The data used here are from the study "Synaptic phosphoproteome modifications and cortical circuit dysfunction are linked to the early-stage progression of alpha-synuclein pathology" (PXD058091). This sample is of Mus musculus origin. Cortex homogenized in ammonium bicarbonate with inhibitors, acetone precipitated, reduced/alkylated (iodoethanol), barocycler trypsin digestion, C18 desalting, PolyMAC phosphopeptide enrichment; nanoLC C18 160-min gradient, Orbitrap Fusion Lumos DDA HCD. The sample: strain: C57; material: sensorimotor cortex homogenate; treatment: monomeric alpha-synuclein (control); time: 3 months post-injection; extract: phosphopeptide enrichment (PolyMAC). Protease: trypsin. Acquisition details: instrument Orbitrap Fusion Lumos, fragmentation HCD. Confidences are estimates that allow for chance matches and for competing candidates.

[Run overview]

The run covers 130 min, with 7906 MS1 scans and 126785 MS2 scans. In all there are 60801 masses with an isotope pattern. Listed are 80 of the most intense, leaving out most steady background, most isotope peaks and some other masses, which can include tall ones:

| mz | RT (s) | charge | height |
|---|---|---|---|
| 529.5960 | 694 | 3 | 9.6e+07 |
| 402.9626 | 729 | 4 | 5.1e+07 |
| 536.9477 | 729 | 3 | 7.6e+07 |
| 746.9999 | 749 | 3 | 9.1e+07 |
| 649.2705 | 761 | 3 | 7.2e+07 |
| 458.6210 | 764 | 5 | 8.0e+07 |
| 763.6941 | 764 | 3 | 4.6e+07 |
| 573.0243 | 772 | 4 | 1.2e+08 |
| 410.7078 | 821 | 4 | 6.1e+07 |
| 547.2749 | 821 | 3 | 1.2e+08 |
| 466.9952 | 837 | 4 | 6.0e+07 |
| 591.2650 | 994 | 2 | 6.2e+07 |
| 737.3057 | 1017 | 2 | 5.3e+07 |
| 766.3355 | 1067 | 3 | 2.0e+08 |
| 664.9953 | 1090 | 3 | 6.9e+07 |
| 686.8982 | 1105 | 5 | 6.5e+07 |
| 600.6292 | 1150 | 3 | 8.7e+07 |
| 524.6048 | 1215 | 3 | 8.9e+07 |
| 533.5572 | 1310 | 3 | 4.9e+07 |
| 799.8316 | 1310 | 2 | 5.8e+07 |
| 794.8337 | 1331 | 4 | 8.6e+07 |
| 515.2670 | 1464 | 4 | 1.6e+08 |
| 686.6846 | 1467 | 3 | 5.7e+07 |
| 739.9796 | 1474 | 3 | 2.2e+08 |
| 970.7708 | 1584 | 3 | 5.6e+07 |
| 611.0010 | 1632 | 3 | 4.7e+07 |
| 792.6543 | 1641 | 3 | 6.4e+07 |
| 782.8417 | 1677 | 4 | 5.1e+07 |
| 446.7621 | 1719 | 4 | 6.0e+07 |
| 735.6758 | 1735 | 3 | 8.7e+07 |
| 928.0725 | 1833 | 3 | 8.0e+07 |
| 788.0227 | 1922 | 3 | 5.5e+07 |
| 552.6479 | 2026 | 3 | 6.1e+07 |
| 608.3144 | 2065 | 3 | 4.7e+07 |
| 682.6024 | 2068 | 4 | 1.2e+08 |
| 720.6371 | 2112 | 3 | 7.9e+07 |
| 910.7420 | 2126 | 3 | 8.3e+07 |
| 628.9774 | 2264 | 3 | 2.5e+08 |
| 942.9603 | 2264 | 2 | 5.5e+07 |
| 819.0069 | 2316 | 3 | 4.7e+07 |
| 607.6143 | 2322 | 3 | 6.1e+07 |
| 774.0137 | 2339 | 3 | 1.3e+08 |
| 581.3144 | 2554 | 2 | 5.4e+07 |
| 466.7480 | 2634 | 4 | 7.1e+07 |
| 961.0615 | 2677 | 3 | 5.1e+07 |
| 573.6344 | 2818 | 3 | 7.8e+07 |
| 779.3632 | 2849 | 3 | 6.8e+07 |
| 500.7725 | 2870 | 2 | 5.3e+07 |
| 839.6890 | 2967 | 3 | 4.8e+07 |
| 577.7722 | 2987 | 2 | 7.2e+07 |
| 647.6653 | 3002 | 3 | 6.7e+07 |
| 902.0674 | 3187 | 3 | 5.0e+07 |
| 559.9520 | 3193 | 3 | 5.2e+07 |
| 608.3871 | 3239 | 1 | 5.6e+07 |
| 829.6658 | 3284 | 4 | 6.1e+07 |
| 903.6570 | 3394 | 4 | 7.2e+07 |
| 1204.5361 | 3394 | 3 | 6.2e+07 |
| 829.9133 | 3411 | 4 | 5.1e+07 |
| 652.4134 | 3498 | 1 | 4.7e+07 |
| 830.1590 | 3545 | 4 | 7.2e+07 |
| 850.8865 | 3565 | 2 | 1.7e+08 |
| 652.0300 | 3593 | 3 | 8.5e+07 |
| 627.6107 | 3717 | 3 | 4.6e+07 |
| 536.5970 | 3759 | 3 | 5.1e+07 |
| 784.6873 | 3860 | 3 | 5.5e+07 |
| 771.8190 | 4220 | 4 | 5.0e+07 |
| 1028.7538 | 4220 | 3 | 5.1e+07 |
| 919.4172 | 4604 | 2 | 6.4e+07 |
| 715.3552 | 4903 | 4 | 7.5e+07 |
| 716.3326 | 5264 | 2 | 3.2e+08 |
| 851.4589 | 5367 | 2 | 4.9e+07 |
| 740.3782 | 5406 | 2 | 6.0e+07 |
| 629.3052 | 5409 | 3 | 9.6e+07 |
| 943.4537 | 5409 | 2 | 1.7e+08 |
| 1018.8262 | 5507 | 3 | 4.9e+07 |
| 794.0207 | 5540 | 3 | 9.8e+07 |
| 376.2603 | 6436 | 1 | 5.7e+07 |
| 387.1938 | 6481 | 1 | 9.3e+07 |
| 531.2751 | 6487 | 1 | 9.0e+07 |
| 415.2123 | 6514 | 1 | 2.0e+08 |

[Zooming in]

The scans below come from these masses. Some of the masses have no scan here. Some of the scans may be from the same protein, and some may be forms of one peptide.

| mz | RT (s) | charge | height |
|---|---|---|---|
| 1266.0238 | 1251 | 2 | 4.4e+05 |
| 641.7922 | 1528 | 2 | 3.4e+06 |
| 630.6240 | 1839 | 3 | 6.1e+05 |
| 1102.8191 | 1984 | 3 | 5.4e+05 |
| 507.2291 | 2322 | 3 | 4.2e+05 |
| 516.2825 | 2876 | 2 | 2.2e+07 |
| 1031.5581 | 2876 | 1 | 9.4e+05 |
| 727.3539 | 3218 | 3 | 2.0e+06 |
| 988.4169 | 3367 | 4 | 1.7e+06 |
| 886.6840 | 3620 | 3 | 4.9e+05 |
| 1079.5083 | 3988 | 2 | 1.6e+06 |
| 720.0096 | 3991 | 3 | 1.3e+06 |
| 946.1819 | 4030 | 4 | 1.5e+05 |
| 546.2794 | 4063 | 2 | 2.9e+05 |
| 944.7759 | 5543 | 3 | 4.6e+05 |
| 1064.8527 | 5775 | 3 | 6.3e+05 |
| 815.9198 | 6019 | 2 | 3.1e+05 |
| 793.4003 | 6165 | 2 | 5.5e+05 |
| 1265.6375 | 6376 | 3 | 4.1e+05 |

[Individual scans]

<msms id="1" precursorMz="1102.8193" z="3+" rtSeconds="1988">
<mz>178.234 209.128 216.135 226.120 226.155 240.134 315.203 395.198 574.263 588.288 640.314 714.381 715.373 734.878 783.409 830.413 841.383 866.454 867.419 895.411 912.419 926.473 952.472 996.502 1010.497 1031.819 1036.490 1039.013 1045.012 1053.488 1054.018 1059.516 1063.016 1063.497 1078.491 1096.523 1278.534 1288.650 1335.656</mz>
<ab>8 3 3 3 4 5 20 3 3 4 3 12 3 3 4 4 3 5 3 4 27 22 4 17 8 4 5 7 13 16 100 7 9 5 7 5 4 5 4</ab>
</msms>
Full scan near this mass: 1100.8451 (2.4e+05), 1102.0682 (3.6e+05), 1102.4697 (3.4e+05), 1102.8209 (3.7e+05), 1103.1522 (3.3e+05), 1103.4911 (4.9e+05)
Identified fragments:
- y3 +PAK, 315.20
- y7, 714.38
- b2 +KP, 226.16
- b6, 640.31
- b9 +GSG, 841.38
- b10 +A, 912.42
- y8-H3PO4, 783.41
- y10-H2O, 1063.50
- b2-NH3, 209.13
- b12-H2O, 1078.49
- int GAP, 226.12
Top hit: KPGNNEGSGAPSPLSKS(ph)S(ph)PATTVTS(ph)PNSTPAK (confidence 0.30); KPGNNEGSGAPSPLS(ph)KSS(ph)PATTVTS(ph)PNSTPAK (confidence 0.25); KPGNNEGSGAPSPLS(ph)KS(ph)SPATTVTS(ph)PNSTPAK (confidence 0.10); KPGNNEGSGAPS(ph)PLSKS(ph)S(ph)PATTVTSPNSTPAK (confidence 0.05)

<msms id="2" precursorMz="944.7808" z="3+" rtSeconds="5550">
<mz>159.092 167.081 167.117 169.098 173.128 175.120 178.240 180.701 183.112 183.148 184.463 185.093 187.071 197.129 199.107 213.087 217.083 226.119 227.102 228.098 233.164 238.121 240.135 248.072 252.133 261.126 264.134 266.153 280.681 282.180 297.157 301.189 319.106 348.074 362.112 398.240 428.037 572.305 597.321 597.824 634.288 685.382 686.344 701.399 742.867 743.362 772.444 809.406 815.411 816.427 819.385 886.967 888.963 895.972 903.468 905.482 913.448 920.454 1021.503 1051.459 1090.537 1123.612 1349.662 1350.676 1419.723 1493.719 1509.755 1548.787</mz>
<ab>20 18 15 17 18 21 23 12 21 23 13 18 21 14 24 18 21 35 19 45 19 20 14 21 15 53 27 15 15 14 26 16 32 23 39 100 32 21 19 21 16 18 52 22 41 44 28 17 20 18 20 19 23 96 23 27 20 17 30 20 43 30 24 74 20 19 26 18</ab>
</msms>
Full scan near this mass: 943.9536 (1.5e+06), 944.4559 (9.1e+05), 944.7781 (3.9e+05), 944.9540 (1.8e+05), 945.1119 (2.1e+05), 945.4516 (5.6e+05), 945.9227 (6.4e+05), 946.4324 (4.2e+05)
Identified fragments:
- y3 +PGK, 301.19
- y4 +P, 398.24
- y6 +SS, 572.31
- y7 +I, 685.38
- y8 +M, 816.43
- y11 +PPI, 1123.61
- y14++ +PPS(ph), 742.87
- b2 +SC(cam), 248.07
- b3 +A, 319.11
- W immonium, 159.09
- y14++ 13C, 743.36
Top hit: SC(cam)AWPTSNFSPLPPS(ph)PPIMISSPPGK (confidence 0.90)

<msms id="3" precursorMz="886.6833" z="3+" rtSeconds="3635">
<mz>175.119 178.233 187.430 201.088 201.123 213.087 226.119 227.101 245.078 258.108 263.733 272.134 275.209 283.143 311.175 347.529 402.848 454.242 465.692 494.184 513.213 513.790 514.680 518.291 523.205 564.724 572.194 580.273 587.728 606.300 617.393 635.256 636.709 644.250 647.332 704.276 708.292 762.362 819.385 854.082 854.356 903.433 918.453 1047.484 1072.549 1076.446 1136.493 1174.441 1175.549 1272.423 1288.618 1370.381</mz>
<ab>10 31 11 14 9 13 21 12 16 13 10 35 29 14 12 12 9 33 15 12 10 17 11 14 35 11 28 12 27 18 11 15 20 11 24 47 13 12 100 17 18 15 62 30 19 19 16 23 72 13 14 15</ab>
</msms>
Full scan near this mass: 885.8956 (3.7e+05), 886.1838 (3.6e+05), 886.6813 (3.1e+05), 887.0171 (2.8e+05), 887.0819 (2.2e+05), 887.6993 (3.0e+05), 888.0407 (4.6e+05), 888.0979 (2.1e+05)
Identified fragments:
- y2 +KK, 275.21
- y5 +AGD, 518.29
- y6 +E, 647.33
- y7 +D, 762.36
- y8 +G, 819.39
- y9 +V, 918.45
- y10 +E, 1047.48
- y12 +GA, 1175.55
- y13 +L, 1288.62
- b2 +RD, 272.13
- b10, 1370.38
- b4-H3PO4, 454.24
- b5-H3PO4, 635.26
- b8-H3PO4++, 514.68
- b9-H3PO4++, 572.19
- b10-H3PO4, 1272.42
- b10-H3PO4++, 636.71
- int AE, 201.09
- int PE, 227.10
- int ED, 245.08
- int GAE, 258.11
Top hit: RDS(ph)LT(ph)S(ph)PEDELGAEVGDEAGDKK (confidence 0.95)

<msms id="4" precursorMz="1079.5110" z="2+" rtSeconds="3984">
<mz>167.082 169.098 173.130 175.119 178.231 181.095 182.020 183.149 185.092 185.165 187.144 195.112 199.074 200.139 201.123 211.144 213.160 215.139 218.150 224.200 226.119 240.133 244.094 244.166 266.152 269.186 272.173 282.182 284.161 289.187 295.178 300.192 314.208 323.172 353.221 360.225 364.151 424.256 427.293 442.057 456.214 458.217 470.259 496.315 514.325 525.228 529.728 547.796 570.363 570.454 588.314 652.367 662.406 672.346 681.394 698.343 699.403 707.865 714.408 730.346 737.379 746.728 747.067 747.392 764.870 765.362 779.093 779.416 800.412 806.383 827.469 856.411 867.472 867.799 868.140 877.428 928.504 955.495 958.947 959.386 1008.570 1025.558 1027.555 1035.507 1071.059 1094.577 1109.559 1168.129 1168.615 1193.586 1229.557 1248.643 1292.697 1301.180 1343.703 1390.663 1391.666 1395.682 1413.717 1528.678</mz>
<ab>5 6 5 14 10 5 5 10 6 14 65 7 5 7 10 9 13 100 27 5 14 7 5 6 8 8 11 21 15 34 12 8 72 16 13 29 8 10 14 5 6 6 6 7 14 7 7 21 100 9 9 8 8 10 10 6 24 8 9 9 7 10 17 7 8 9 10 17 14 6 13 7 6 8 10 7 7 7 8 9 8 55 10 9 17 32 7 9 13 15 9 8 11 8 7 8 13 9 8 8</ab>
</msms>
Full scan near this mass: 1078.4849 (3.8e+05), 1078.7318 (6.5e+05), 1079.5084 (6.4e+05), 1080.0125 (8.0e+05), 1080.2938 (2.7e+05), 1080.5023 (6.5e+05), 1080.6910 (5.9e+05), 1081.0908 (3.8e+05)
Identified fragments:
- y2 +AK, 218.15
- y3 +A, 289.19
- y4 +A, 360.23
- y6 +PL, 570.36
- y7 +E, 699.40
- y8 +Q, 827.47
- y9 +T, 928.50
- y10 +P, 1025.56
- y13 +PTS(ph), 1390.66
- b2 +TL, 215.14
- b3 +V, 314.21
- b4 +L, 427.29
- b5 +S, 514.33
- y2-H2O, 200.14
- y2-NH3, 201.12
- y7-H2O, 681.39
- y11-H3PO4, 1094.58
- y11-H3PO4++, 547.80
- y13-H3PO4, 1292.70
- y14-H3PO4++, 730.35
- b5-H2O, 496.32
- a2, 187.14
- int PL-CO, 183.15
- int LV-CO, 185.17
- int PL, 211.14
- int LV, 213.16
- int PLA, 282.18
- int VLS, 300.19
- int PLAA, 353.22
- int PLAAA, 424.26
- y13 13C, 1391.67
Top hit: TLVLSSS(ph)PTS(ph)PTQEPLAAAK (confidence 0.95)

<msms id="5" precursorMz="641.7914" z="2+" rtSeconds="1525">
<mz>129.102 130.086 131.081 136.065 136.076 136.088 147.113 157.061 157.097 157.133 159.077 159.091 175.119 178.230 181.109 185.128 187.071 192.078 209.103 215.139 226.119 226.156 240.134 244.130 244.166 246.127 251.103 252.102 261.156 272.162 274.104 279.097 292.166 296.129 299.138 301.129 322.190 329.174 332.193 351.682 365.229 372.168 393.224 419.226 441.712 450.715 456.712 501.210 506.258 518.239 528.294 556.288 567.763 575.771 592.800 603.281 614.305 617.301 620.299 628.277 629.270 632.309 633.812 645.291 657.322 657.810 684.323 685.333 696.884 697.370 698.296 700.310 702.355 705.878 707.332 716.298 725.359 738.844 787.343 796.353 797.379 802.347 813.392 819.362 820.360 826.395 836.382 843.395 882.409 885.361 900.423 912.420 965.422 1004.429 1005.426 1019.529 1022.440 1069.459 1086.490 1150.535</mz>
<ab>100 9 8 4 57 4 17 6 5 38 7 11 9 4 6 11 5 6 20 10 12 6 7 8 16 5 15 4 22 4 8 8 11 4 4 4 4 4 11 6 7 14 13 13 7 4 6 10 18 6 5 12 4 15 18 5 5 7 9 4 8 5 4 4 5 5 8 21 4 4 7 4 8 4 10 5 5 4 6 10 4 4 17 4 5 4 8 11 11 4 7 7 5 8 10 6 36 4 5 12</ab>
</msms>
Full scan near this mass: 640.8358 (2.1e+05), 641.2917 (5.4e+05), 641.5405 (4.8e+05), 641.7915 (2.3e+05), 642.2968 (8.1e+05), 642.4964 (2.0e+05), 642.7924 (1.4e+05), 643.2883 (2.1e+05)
Identified fragments: -
Top hit: unknown
Seems to contain ions of: AIAHYEQSADYYKGEESNSSANK (4+, m/z 641.29): y1 147.11, b2 185.13, y2 261.16, y3 332.19, b4 393.22, y4 419.23, y5 506.26, b5 556.29, y6 620.30, b6 685.33, y7 707.33, b7 813.39, b8 900.42, y9 965.42, y10 1022.44, b10 1086.49, y11 1150.54

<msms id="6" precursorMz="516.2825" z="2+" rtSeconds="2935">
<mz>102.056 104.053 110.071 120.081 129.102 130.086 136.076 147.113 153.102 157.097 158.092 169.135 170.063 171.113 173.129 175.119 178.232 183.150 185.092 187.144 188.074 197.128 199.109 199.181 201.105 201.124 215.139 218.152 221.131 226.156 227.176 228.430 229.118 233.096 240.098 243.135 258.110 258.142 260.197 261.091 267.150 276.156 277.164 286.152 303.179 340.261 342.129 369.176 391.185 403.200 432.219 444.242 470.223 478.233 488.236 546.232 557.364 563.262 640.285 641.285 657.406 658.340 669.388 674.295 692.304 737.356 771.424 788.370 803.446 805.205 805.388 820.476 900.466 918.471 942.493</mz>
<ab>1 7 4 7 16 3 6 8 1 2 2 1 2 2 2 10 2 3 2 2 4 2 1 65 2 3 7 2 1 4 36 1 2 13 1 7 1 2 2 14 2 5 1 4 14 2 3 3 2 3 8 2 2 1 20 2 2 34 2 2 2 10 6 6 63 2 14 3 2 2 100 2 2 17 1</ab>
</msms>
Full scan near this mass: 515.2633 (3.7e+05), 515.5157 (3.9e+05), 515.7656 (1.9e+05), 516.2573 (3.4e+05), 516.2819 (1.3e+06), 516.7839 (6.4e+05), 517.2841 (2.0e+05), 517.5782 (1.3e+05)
Identified fragments:
- y1 +R, 175.12
- y2 +Q, 303.18
- y3 +E, 432.22
- y4 +M, 563.26
- y5 +E, 692.30
- y6 +I, 805.39
- y6++, 403.20
- y7 +L, 918.47
- b2 +LL, 227.18
- b3 +I, 340.26
- y1-NH3, 158.09
- y2-NH3, 286.15
- y4-NH3, 546.23
- y5-H2O, 674.30
- y6-NH3, 788.37
- y7-H2O, 900.47
- a2, 199.18
- int IE-CO, 215.14
- int EM-CO, 233.10
- int EQ-H2O, 240.10
- int IE, 243.14
- int EQ, 258.11
- int EM, 261.09
- E immonium, 102.06
- M immonium, 104.05
Top hit: LLIEMEQR (confidence 0.99)

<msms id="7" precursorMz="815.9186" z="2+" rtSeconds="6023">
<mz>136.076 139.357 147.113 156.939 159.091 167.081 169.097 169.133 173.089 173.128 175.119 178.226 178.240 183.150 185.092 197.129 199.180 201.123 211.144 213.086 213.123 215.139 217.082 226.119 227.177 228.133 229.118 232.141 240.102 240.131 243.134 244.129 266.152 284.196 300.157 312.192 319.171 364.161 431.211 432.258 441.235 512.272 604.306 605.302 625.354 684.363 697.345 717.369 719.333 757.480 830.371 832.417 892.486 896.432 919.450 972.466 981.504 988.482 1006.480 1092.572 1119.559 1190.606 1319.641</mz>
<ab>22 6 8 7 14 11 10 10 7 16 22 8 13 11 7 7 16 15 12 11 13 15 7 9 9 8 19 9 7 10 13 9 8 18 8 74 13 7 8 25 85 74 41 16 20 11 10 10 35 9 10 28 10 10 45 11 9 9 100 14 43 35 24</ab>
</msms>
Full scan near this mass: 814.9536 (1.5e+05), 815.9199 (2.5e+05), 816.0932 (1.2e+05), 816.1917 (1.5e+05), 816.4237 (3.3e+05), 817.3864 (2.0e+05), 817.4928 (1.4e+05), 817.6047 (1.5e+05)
Identified fragments:
- y1 +R, 175.12
- y2 +G, 232.14
- y3 +S, 319.17
- y4 +L, 432.26
- y6 +GD, 604.31
- y7 +D, 719.33
- y8 +L, 832.42
- y9 +S, 919.45
- y10 +S, 1006.48
- y11 +L, 1119.56
- y12 +A, 1190.61
- y13 +E, 1319.64
- b2 +(fo)-LA, 213.12
- b3 +V, 312.19
- b4 +E, 441.24
- b5 +A, 512.27
- b6 +L, 625.35
- a3, 284.20
- int LS-CO, 173.13
- int LS, 201.12
- int VE, 229.12
- int AVE, 300.16
Top hit: (fo)-LAVEALSSLDGDLSGR (confidence 0.90)

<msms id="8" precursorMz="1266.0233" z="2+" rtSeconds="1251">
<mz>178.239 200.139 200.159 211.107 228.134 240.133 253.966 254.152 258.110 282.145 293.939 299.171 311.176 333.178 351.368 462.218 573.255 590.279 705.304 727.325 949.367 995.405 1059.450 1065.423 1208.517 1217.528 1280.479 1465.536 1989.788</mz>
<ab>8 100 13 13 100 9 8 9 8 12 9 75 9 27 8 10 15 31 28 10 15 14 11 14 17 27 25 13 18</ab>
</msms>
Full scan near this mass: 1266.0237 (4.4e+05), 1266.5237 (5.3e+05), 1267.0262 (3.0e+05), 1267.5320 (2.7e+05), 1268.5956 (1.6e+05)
Identified fragments:
- y3 +GEK, 333.18
- y4 +E, 462.22
- y5 +Q, 590.28
- y6 +D, 705.30
- y8 +ED, 949.37
- y11 +SED, 1280.48
- b2 +NL, 228.13
- b3 +A, 299.17
- y5-NH3, 573.26
- b2-NH3, 211.11
- b3-NH3, 282.15
- a2, 200.14
- int PGV, 254.15
- int QE, 258.11
Top hit: NLAKPGVTSTS(ph)DSEDEDDQEGEK (confidence 0.30); NLAKPGVTS(ph)TSDSEDEDDQEGEK (confidence 0.25); NLAKPGVTST(ph)SDSEDEDDQEGEK (confidence 0.15); NLAKPGVT(ph)STSDSEDEDDQEGEK (confidence 0.15)

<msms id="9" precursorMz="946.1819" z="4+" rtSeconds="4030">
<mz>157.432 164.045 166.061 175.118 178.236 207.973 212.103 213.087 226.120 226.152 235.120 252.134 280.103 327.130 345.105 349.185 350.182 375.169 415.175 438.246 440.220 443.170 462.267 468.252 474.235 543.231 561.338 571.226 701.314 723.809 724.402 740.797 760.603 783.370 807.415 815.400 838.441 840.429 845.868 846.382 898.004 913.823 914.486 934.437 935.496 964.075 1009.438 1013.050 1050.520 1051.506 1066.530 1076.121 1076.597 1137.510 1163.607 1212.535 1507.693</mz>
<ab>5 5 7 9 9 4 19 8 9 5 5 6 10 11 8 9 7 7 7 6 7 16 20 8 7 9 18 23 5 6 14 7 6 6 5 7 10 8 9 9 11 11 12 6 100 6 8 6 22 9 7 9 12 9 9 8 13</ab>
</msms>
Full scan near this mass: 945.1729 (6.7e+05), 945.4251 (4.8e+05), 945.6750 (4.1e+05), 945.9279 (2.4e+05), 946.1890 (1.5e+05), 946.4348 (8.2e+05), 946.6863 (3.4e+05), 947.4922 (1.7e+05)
Identified fragments:
- y1 +R, 175.12
- y3 +SS, 349.19
- y4 +L, 462.27
- y5 +V, 561.34
- y6 +Y, 724.40
- y7 +N, 838.44
- y8 +P, 935.50
- y8++, 468.25
- y9 +D, 1050.52
- y10 +L, 1163.61
- y14, 1507.69
- b1 +(fo)-H, 166.06
- b3 +GG, 280.10
- b4 +Y, 443.17
- b5 +Q, 571.23
- b13++, 740.80
- b15-NH3++, 845.87
- a4, 415.18
- a5, 543.23
- int NP, 212.10
- int PD, 213.09
- int QP, 226.12
- int NPD, 327.13
- int GGDD, 345.11
- int PNY, 375.17
- int PNYV, 474.24
Top hit: (fo)-HGGYQPSDEHKTDLNPDNLQGGDDLDPNYVLSSR (confidence 0.40)

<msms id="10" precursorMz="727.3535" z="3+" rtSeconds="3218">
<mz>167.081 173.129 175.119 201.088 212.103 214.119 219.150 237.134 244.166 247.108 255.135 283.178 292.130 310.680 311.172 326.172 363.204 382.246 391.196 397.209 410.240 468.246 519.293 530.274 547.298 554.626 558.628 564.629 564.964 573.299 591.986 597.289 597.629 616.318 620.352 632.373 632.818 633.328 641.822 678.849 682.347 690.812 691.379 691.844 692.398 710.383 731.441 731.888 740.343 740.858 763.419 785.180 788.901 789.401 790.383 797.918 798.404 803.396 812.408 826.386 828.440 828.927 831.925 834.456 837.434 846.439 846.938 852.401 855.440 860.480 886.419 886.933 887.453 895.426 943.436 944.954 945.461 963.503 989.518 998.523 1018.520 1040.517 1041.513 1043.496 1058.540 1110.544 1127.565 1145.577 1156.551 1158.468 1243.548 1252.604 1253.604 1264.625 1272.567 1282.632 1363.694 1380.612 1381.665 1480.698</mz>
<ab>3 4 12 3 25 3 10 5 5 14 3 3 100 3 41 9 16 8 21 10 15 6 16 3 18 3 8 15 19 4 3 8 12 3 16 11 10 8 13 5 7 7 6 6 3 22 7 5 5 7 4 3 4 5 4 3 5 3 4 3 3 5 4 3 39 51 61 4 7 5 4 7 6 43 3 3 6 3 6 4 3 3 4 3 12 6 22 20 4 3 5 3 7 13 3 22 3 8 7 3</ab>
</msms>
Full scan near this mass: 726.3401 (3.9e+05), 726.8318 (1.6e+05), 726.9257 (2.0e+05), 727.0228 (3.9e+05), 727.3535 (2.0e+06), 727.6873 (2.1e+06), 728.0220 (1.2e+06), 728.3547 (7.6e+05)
Identified fragments:
- y1 +R, 175.12
- y4 +KSE, 519.29
- y5 +I, 632.37
- y6 +V, 731.44
- y7 +E, 860.48
- y8 +E, 989.52
- y10 +SS(ph), 1243.55
- y11 +H, 1380.61
- y11++, 690.81
- y12++ +V, 740.34
- y16++, 944.95
- b3 +SGF, 292.13
- b4 +V, 391.20
- b16++, 895.43
- y9-H3PO4, 1058.54
- y10-H3PO4, 1145.58
- y10-H3PO4++, 573.30
- y11-H3PO4, 1282.63
- y11-H3PO4++, 641.82
- y14-H3PO4++, 797.92
- b16-H3PO4++, 846.44
- b16-H2O++, 886.42
- a4, 363.20
- int VPN, 311.17
- int VPNV, 410.24
- int PNVVH, 547.30
- b16-H3PO4++ 13C, 846.94
- y16++ 13C, 945.46
Top hit: SGFVPNVVHSS(ph)EEVIKSER (confidence 0.85); SGFVPNVVHS(ph)SEEVIKSER (confidence 0.10)

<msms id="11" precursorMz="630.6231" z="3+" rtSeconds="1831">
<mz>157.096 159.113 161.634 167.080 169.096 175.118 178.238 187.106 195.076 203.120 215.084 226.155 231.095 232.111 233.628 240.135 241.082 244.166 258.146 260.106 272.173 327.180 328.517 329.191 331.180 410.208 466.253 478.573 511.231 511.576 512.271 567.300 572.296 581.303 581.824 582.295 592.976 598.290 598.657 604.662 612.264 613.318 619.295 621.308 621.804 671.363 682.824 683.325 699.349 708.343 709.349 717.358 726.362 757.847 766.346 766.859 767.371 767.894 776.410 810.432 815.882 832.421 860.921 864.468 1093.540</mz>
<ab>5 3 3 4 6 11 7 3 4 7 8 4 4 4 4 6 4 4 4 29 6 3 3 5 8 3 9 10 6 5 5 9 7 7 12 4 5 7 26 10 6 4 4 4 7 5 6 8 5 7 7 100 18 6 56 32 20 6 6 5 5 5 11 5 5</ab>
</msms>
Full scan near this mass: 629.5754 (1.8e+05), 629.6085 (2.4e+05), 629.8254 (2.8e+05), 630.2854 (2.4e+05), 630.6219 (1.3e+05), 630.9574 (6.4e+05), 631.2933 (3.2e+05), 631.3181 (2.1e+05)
Identified fragments:
- y1 +R, 175.12
- y2 +P, 272.17
- y3 +G, 329.19
- y4 +H, 466.25
- y4++, 233.63
- y5 +T, 567.30
- y8 +PSI, 864.47
- y13++, 766.35
- y14++ +V, 815.88
- b3 +AGM, 260.11
- b7, 699.35
- y10-H3PO4, 1093.54
- y13-H3PO4++, 717.36
- y13-NH3++, 757.85
- y15-H3PO4++, 832.42
- y16-H3PO4++, 860.92
- a3, 232.11
- a7, 671.36
Top hit: AGMVPSRS(ph)C(cam)PSITHGPR (confidence 0.50); AGMVPS(ph)RSC(cam)PSITHGPR (confidence 0.45)

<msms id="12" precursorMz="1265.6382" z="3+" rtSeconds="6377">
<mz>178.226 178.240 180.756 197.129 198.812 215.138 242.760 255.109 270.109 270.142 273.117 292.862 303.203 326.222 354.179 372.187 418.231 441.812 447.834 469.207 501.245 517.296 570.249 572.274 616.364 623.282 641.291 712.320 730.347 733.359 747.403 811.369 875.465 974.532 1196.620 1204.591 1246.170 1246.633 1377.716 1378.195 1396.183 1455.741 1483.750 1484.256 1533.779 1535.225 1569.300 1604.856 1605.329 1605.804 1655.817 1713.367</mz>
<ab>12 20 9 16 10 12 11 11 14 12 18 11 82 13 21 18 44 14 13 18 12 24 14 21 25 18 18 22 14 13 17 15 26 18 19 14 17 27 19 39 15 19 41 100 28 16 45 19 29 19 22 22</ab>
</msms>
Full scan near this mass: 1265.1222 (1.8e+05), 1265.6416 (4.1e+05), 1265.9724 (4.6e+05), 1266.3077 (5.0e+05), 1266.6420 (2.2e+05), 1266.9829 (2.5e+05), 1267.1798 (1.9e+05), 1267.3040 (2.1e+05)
Identified fragments:
- y3 +GVK, 303.20
- y4 +D, 418.23
- y5 +V, 517.30
- y6 +V, 616.36
- y7 +M, 747.40
- y8 +Q, 875.47
- y9 +V, 974.53
- y22++, 1196.62
- y23++ +V, 1246.17
- y28++, 1483.75
- y37+++, 1246.63
- b4, 273.12
- b5 +V, 372.19
- b9, 730.35
- b4-H2O, 255.11
- b5-H2O, 354.18
- b6-H2O, 469.21
- b7-H2O, 570.25
- b8-H2O, 641.29
- b9-H2O, 712.32
- y28++ 13C, 1484.26
Top hit: GTGGVDTAAVGGVFDVSNADRLGFSEVELVQMVVDGVK (confidence 0.90)

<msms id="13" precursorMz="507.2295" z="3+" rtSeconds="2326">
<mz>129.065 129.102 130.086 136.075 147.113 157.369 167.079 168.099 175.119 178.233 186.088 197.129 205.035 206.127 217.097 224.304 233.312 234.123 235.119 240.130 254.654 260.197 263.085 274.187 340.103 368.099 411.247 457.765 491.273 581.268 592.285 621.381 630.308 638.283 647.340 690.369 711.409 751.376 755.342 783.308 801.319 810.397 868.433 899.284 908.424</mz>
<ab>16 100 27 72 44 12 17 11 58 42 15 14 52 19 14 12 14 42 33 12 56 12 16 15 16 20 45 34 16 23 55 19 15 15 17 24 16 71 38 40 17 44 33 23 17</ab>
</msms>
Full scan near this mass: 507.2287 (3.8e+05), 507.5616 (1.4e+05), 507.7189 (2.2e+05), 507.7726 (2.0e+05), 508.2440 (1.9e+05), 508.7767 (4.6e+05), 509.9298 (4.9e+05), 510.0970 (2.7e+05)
Identified fragments:
- y1 +R, 175.12
- y2 +V, 274.19
- y3 +H, 411.25
- y3++, 206.13
- y4++ +P, 254.65
- y5 +L, 621.38
- b8, 899.28
- y4-NH3, 491.27
- b8-H3PO4, 801.32
Top hit: SSS(ph)HGDTFLPHVR (confidence 0.25); S(ph)SSHGDTFLPHVR (confidence 0.20); SSSHGDT(ph)FLPHVR (confidence 0.20); SS(ph)SHGDTFLPHVR (confidence 0.20)

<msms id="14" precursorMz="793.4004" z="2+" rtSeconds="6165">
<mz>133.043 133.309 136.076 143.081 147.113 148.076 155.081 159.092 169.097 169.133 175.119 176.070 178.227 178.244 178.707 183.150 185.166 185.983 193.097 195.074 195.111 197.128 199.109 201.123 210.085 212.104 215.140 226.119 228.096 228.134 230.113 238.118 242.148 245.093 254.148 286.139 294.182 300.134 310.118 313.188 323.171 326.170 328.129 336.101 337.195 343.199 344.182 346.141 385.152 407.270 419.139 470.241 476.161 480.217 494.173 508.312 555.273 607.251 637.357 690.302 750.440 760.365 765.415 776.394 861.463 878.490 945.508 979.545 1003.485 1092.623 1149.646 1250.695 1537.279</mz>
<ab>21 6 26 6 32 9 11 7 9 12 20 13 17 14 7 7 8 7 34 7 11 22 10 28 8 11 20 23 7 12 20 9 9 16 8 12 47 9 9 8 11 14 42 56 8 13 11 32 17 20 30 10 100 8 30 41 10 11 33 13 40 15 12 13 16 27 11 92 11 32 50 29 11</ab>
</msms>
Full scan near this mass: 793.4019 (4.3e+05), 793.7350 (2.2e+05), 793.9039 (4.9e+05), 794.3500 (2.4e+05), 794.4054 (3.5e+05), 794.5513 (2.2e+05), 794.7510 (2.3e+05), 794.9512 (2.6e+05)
Identified fragments:
- y1 +K, 147.11
- y2 +F, 294.18
- y3 +L, 407.27
- y4 +T, 508.31
- y5 +E, 637.36
- y6 +I, 750.44
- y7 +Q, 878.49
- y8 +T, 979.55
- y9 +L, 1092.62
- y10 +G, 1149.65
- y11 +T, 1250.70
- b1 +(fo)-F, 176.07
- b2 +C(cam), 336.10
- b4 +TG, 494.17
- b5 +L, 607.25
- y7-NH3, 861.46
- b3-H2O, 419.14
- b4-H2O, 476.16
- b6-H2O, 690.30
- a1, 148.08
- int LT-H2O, 197.13
- int TQ-H2O, 212.10
- int LT, 215.14
- int TQ, 230.11
- int QI, 242.15
- int IET-H2O, 326.17
- int LTQ, 343.20
- int IET, 344.18
- C(cam) immonium, 133.04
Top hit: (fo)-FC(cam)TGLTQIETLFK (confidence 0.90)

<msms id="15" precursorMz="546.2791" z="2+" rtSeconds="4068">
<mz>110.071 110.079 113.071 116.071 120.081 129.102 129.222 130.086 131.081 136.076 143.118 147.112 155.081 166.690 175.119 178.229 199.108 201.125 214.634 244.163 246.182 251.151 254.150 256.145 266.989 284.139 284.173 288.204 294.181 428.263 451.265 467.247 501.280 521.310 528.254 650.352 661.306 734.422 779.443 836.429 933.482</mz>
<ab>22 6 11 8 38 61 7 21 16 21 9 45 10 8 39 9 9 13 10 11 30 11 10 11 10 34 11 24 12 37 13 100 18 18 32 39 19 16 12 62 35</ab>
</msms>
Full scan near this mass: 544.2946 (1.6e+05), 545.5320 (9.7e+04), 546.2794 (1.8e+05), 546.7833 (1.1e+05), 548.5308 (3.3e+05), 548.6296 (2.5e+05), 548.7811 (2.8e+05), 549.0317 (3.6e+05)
Identified fragments:
- y1 +K, 147.11
- y2 +F, 294.18
- y5 +GGL, 521.31
- y6 +E, 650.35
- y7 +W, 836.43
- y8 +P, 933.48
- y8++, 467.25
- y1-H2O, 129.10
- y1-NH3, 130.09
- a2, 131.08
- int TP, 199.11
- int PW-CO, 256.15
- int PW, 284.14
- F immonium, 120.08
Top hit: GTPWEGGLFK (confidence 0.95)

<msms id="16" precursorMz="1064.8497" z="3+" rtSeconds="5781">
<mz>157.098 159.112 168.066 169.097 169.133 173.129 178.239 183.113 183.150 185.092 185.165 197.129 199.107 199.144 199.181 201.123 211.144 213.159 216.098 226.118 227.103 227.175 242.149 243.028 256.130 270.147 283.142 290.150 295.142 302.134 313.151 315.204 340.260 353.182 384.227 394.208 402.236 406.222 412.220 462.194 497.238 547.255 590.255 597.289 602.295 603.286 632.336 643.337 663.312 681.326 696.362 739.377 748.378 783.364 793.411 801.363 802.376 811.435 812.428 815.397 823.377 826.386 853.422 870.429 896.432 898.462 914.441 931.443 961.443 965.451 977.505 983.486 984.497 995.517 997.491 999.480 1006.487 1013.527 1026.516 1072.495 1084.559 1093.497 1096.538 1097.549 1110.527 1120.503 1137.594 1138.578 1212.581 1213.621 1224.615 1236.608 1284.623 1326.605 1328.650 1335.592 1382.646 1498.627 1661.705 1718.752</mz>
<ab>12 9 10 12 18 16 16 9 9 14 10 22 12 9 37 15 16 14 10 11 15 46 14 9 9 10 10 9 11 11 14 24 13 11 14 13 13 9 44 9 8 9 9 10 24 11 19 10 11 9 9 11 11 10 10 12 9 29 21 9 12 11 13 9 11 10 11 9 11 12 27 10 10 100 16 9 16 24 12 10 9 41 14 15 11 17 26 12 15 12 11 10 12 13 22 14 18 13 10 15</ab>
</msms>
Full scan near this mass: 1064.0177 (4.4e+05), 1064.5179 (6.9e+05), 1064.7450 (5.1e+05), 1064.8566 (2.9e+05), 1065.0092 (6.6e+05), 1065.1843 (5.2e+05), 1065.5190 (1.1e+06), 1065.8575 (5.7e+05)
Identified fragments:
- y3 +PAK, 315.20
- y4 +S, 402.24
- y11, 1093.50
- y11++, 547.26
- y14 +FAA, 1382.65
- b3 +GAS, 216.10
- b4 +P, 313.15
- b5 +V, 412.22
- b11, 1026.52
- b12 +A, 1097.55
- b13 +D, 1212.58
- y2-NH3, 201.12
- y4-H2O, 384.23
- y7-H3PO4, 643.34
- y9-H3PO4, 811.44
- y9-H3PO4++, 406.22
- y10-H3PO4, 898.46
- y11-H3PO4, 995.52
- y13-H3PO4, 1137.59
- b4-H2O, 295.14
- b5-H2O, 394.21
- int ASP, 256.13
- int AFA, 290.15
- int SVD, 302.13
- int APSP, 353.18
- int PVPESS, 597.29
Top hit: GASPVPESSLTADLLSVDAFAAPSPAS(ph)TASPAK (confidence 0.50); GASPVPESSLTADLLSVDAFAAPSPAST(ph)ASPAK (confidence 0.25); GASPVPESSLTADLLSVDAFAAPSPASTAS(ph)PAK (confidence 0.10)

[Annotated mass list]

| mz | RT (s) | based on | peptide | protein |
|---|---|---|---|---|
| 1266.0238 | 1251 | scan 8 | NLAKPGVTSTS(ph)DSEDEDDQEGEK (site uncertain) | Psip1 |
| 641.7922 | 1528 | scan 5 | unknown | - |
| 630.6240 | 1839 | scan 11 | AGMVPSRS(ph)C(cam)PSITHGPR (site uncertain) | Frmd5 |
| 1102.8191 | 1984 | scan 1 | KPGNNEGSGAPSPLSKS(ph)S(ph)PATTVTS(ph)PNSTPAK (only a guess) | Snap91, if the peptide is right |
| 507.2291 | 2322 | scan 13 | SSS(ph)HGDTFLPHVR (site uncertain) | Frmd5 |
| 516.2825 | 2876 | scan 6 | LLIEMEQR | Ckb |
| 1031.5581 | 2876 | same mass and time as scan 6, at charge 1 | LLIEMEQR | Ckb |
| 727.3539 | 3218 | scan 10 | SGFVPNVVHSS(ph)EEVIKSER (site uncertain) | Rab39b |
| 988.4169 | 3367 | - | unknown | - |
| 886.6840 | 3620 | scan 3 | RDS(ph)LT(ph)S(ph)PEDELGAEVGDEAGDKK | Fam171a2 |
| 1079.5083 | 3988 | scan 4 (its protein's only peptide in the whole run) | TLVLSSS(ph)PTS(ph)PTQEPLAAAK | Rab3ip (rests on one peptide) |
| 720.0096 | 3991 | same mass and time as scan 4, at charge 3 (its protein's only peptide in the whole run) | TLVLSSS(ph)PTS(ph)PTQEPLAAAK | Rab3ip (rests on one peptide) |
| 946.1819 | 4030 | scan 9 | (fo)-HGGYQPSDEHKTDLNPDNLQGGDDLDPNYVLSSR (only a guess) | Ckb, if the peptide is right |
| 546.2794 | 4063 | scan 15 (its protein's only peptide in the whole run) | GTPWEGGLFK | Ube2i (rests on one peptide) |
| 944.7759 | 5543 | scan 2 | SC(cam)AWPTSNFSPLPPS(ph)PPIMISSPPGK | Enah |
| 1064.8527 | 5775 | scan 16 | GASPVPESSLTADLLSVDAFAAPSPAS(ph)TASPAK (site uncertain) | Snap91 |
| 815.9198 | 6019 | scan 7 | (fo)-LAVEALSSLDGDLSGR | Ckb |
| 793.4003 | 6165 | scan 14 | (fo)-FC(cam)TGLTQIETLFK | Ckb |
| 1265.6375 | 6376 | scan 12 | GTGGVDTAAVGGVFDVSNADRLGFSEVELVQMVVDGVK | Ckb |

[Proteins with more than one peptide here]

- Scans 6, 7, 12 and 14: 4 peptides of Creatine kinase B-type (Ckb, Q04447). These scans cover residues 157-172, 253-265 and 321-366 of its 381 residues. Scan 9 may belong here too.
- Scans 11 and 13: 2 peptides of FERM domain-containing protein 5 (Frmd5, Q6P5H6). These scans cover residues 344-360 and 394-406 of its 517 residues.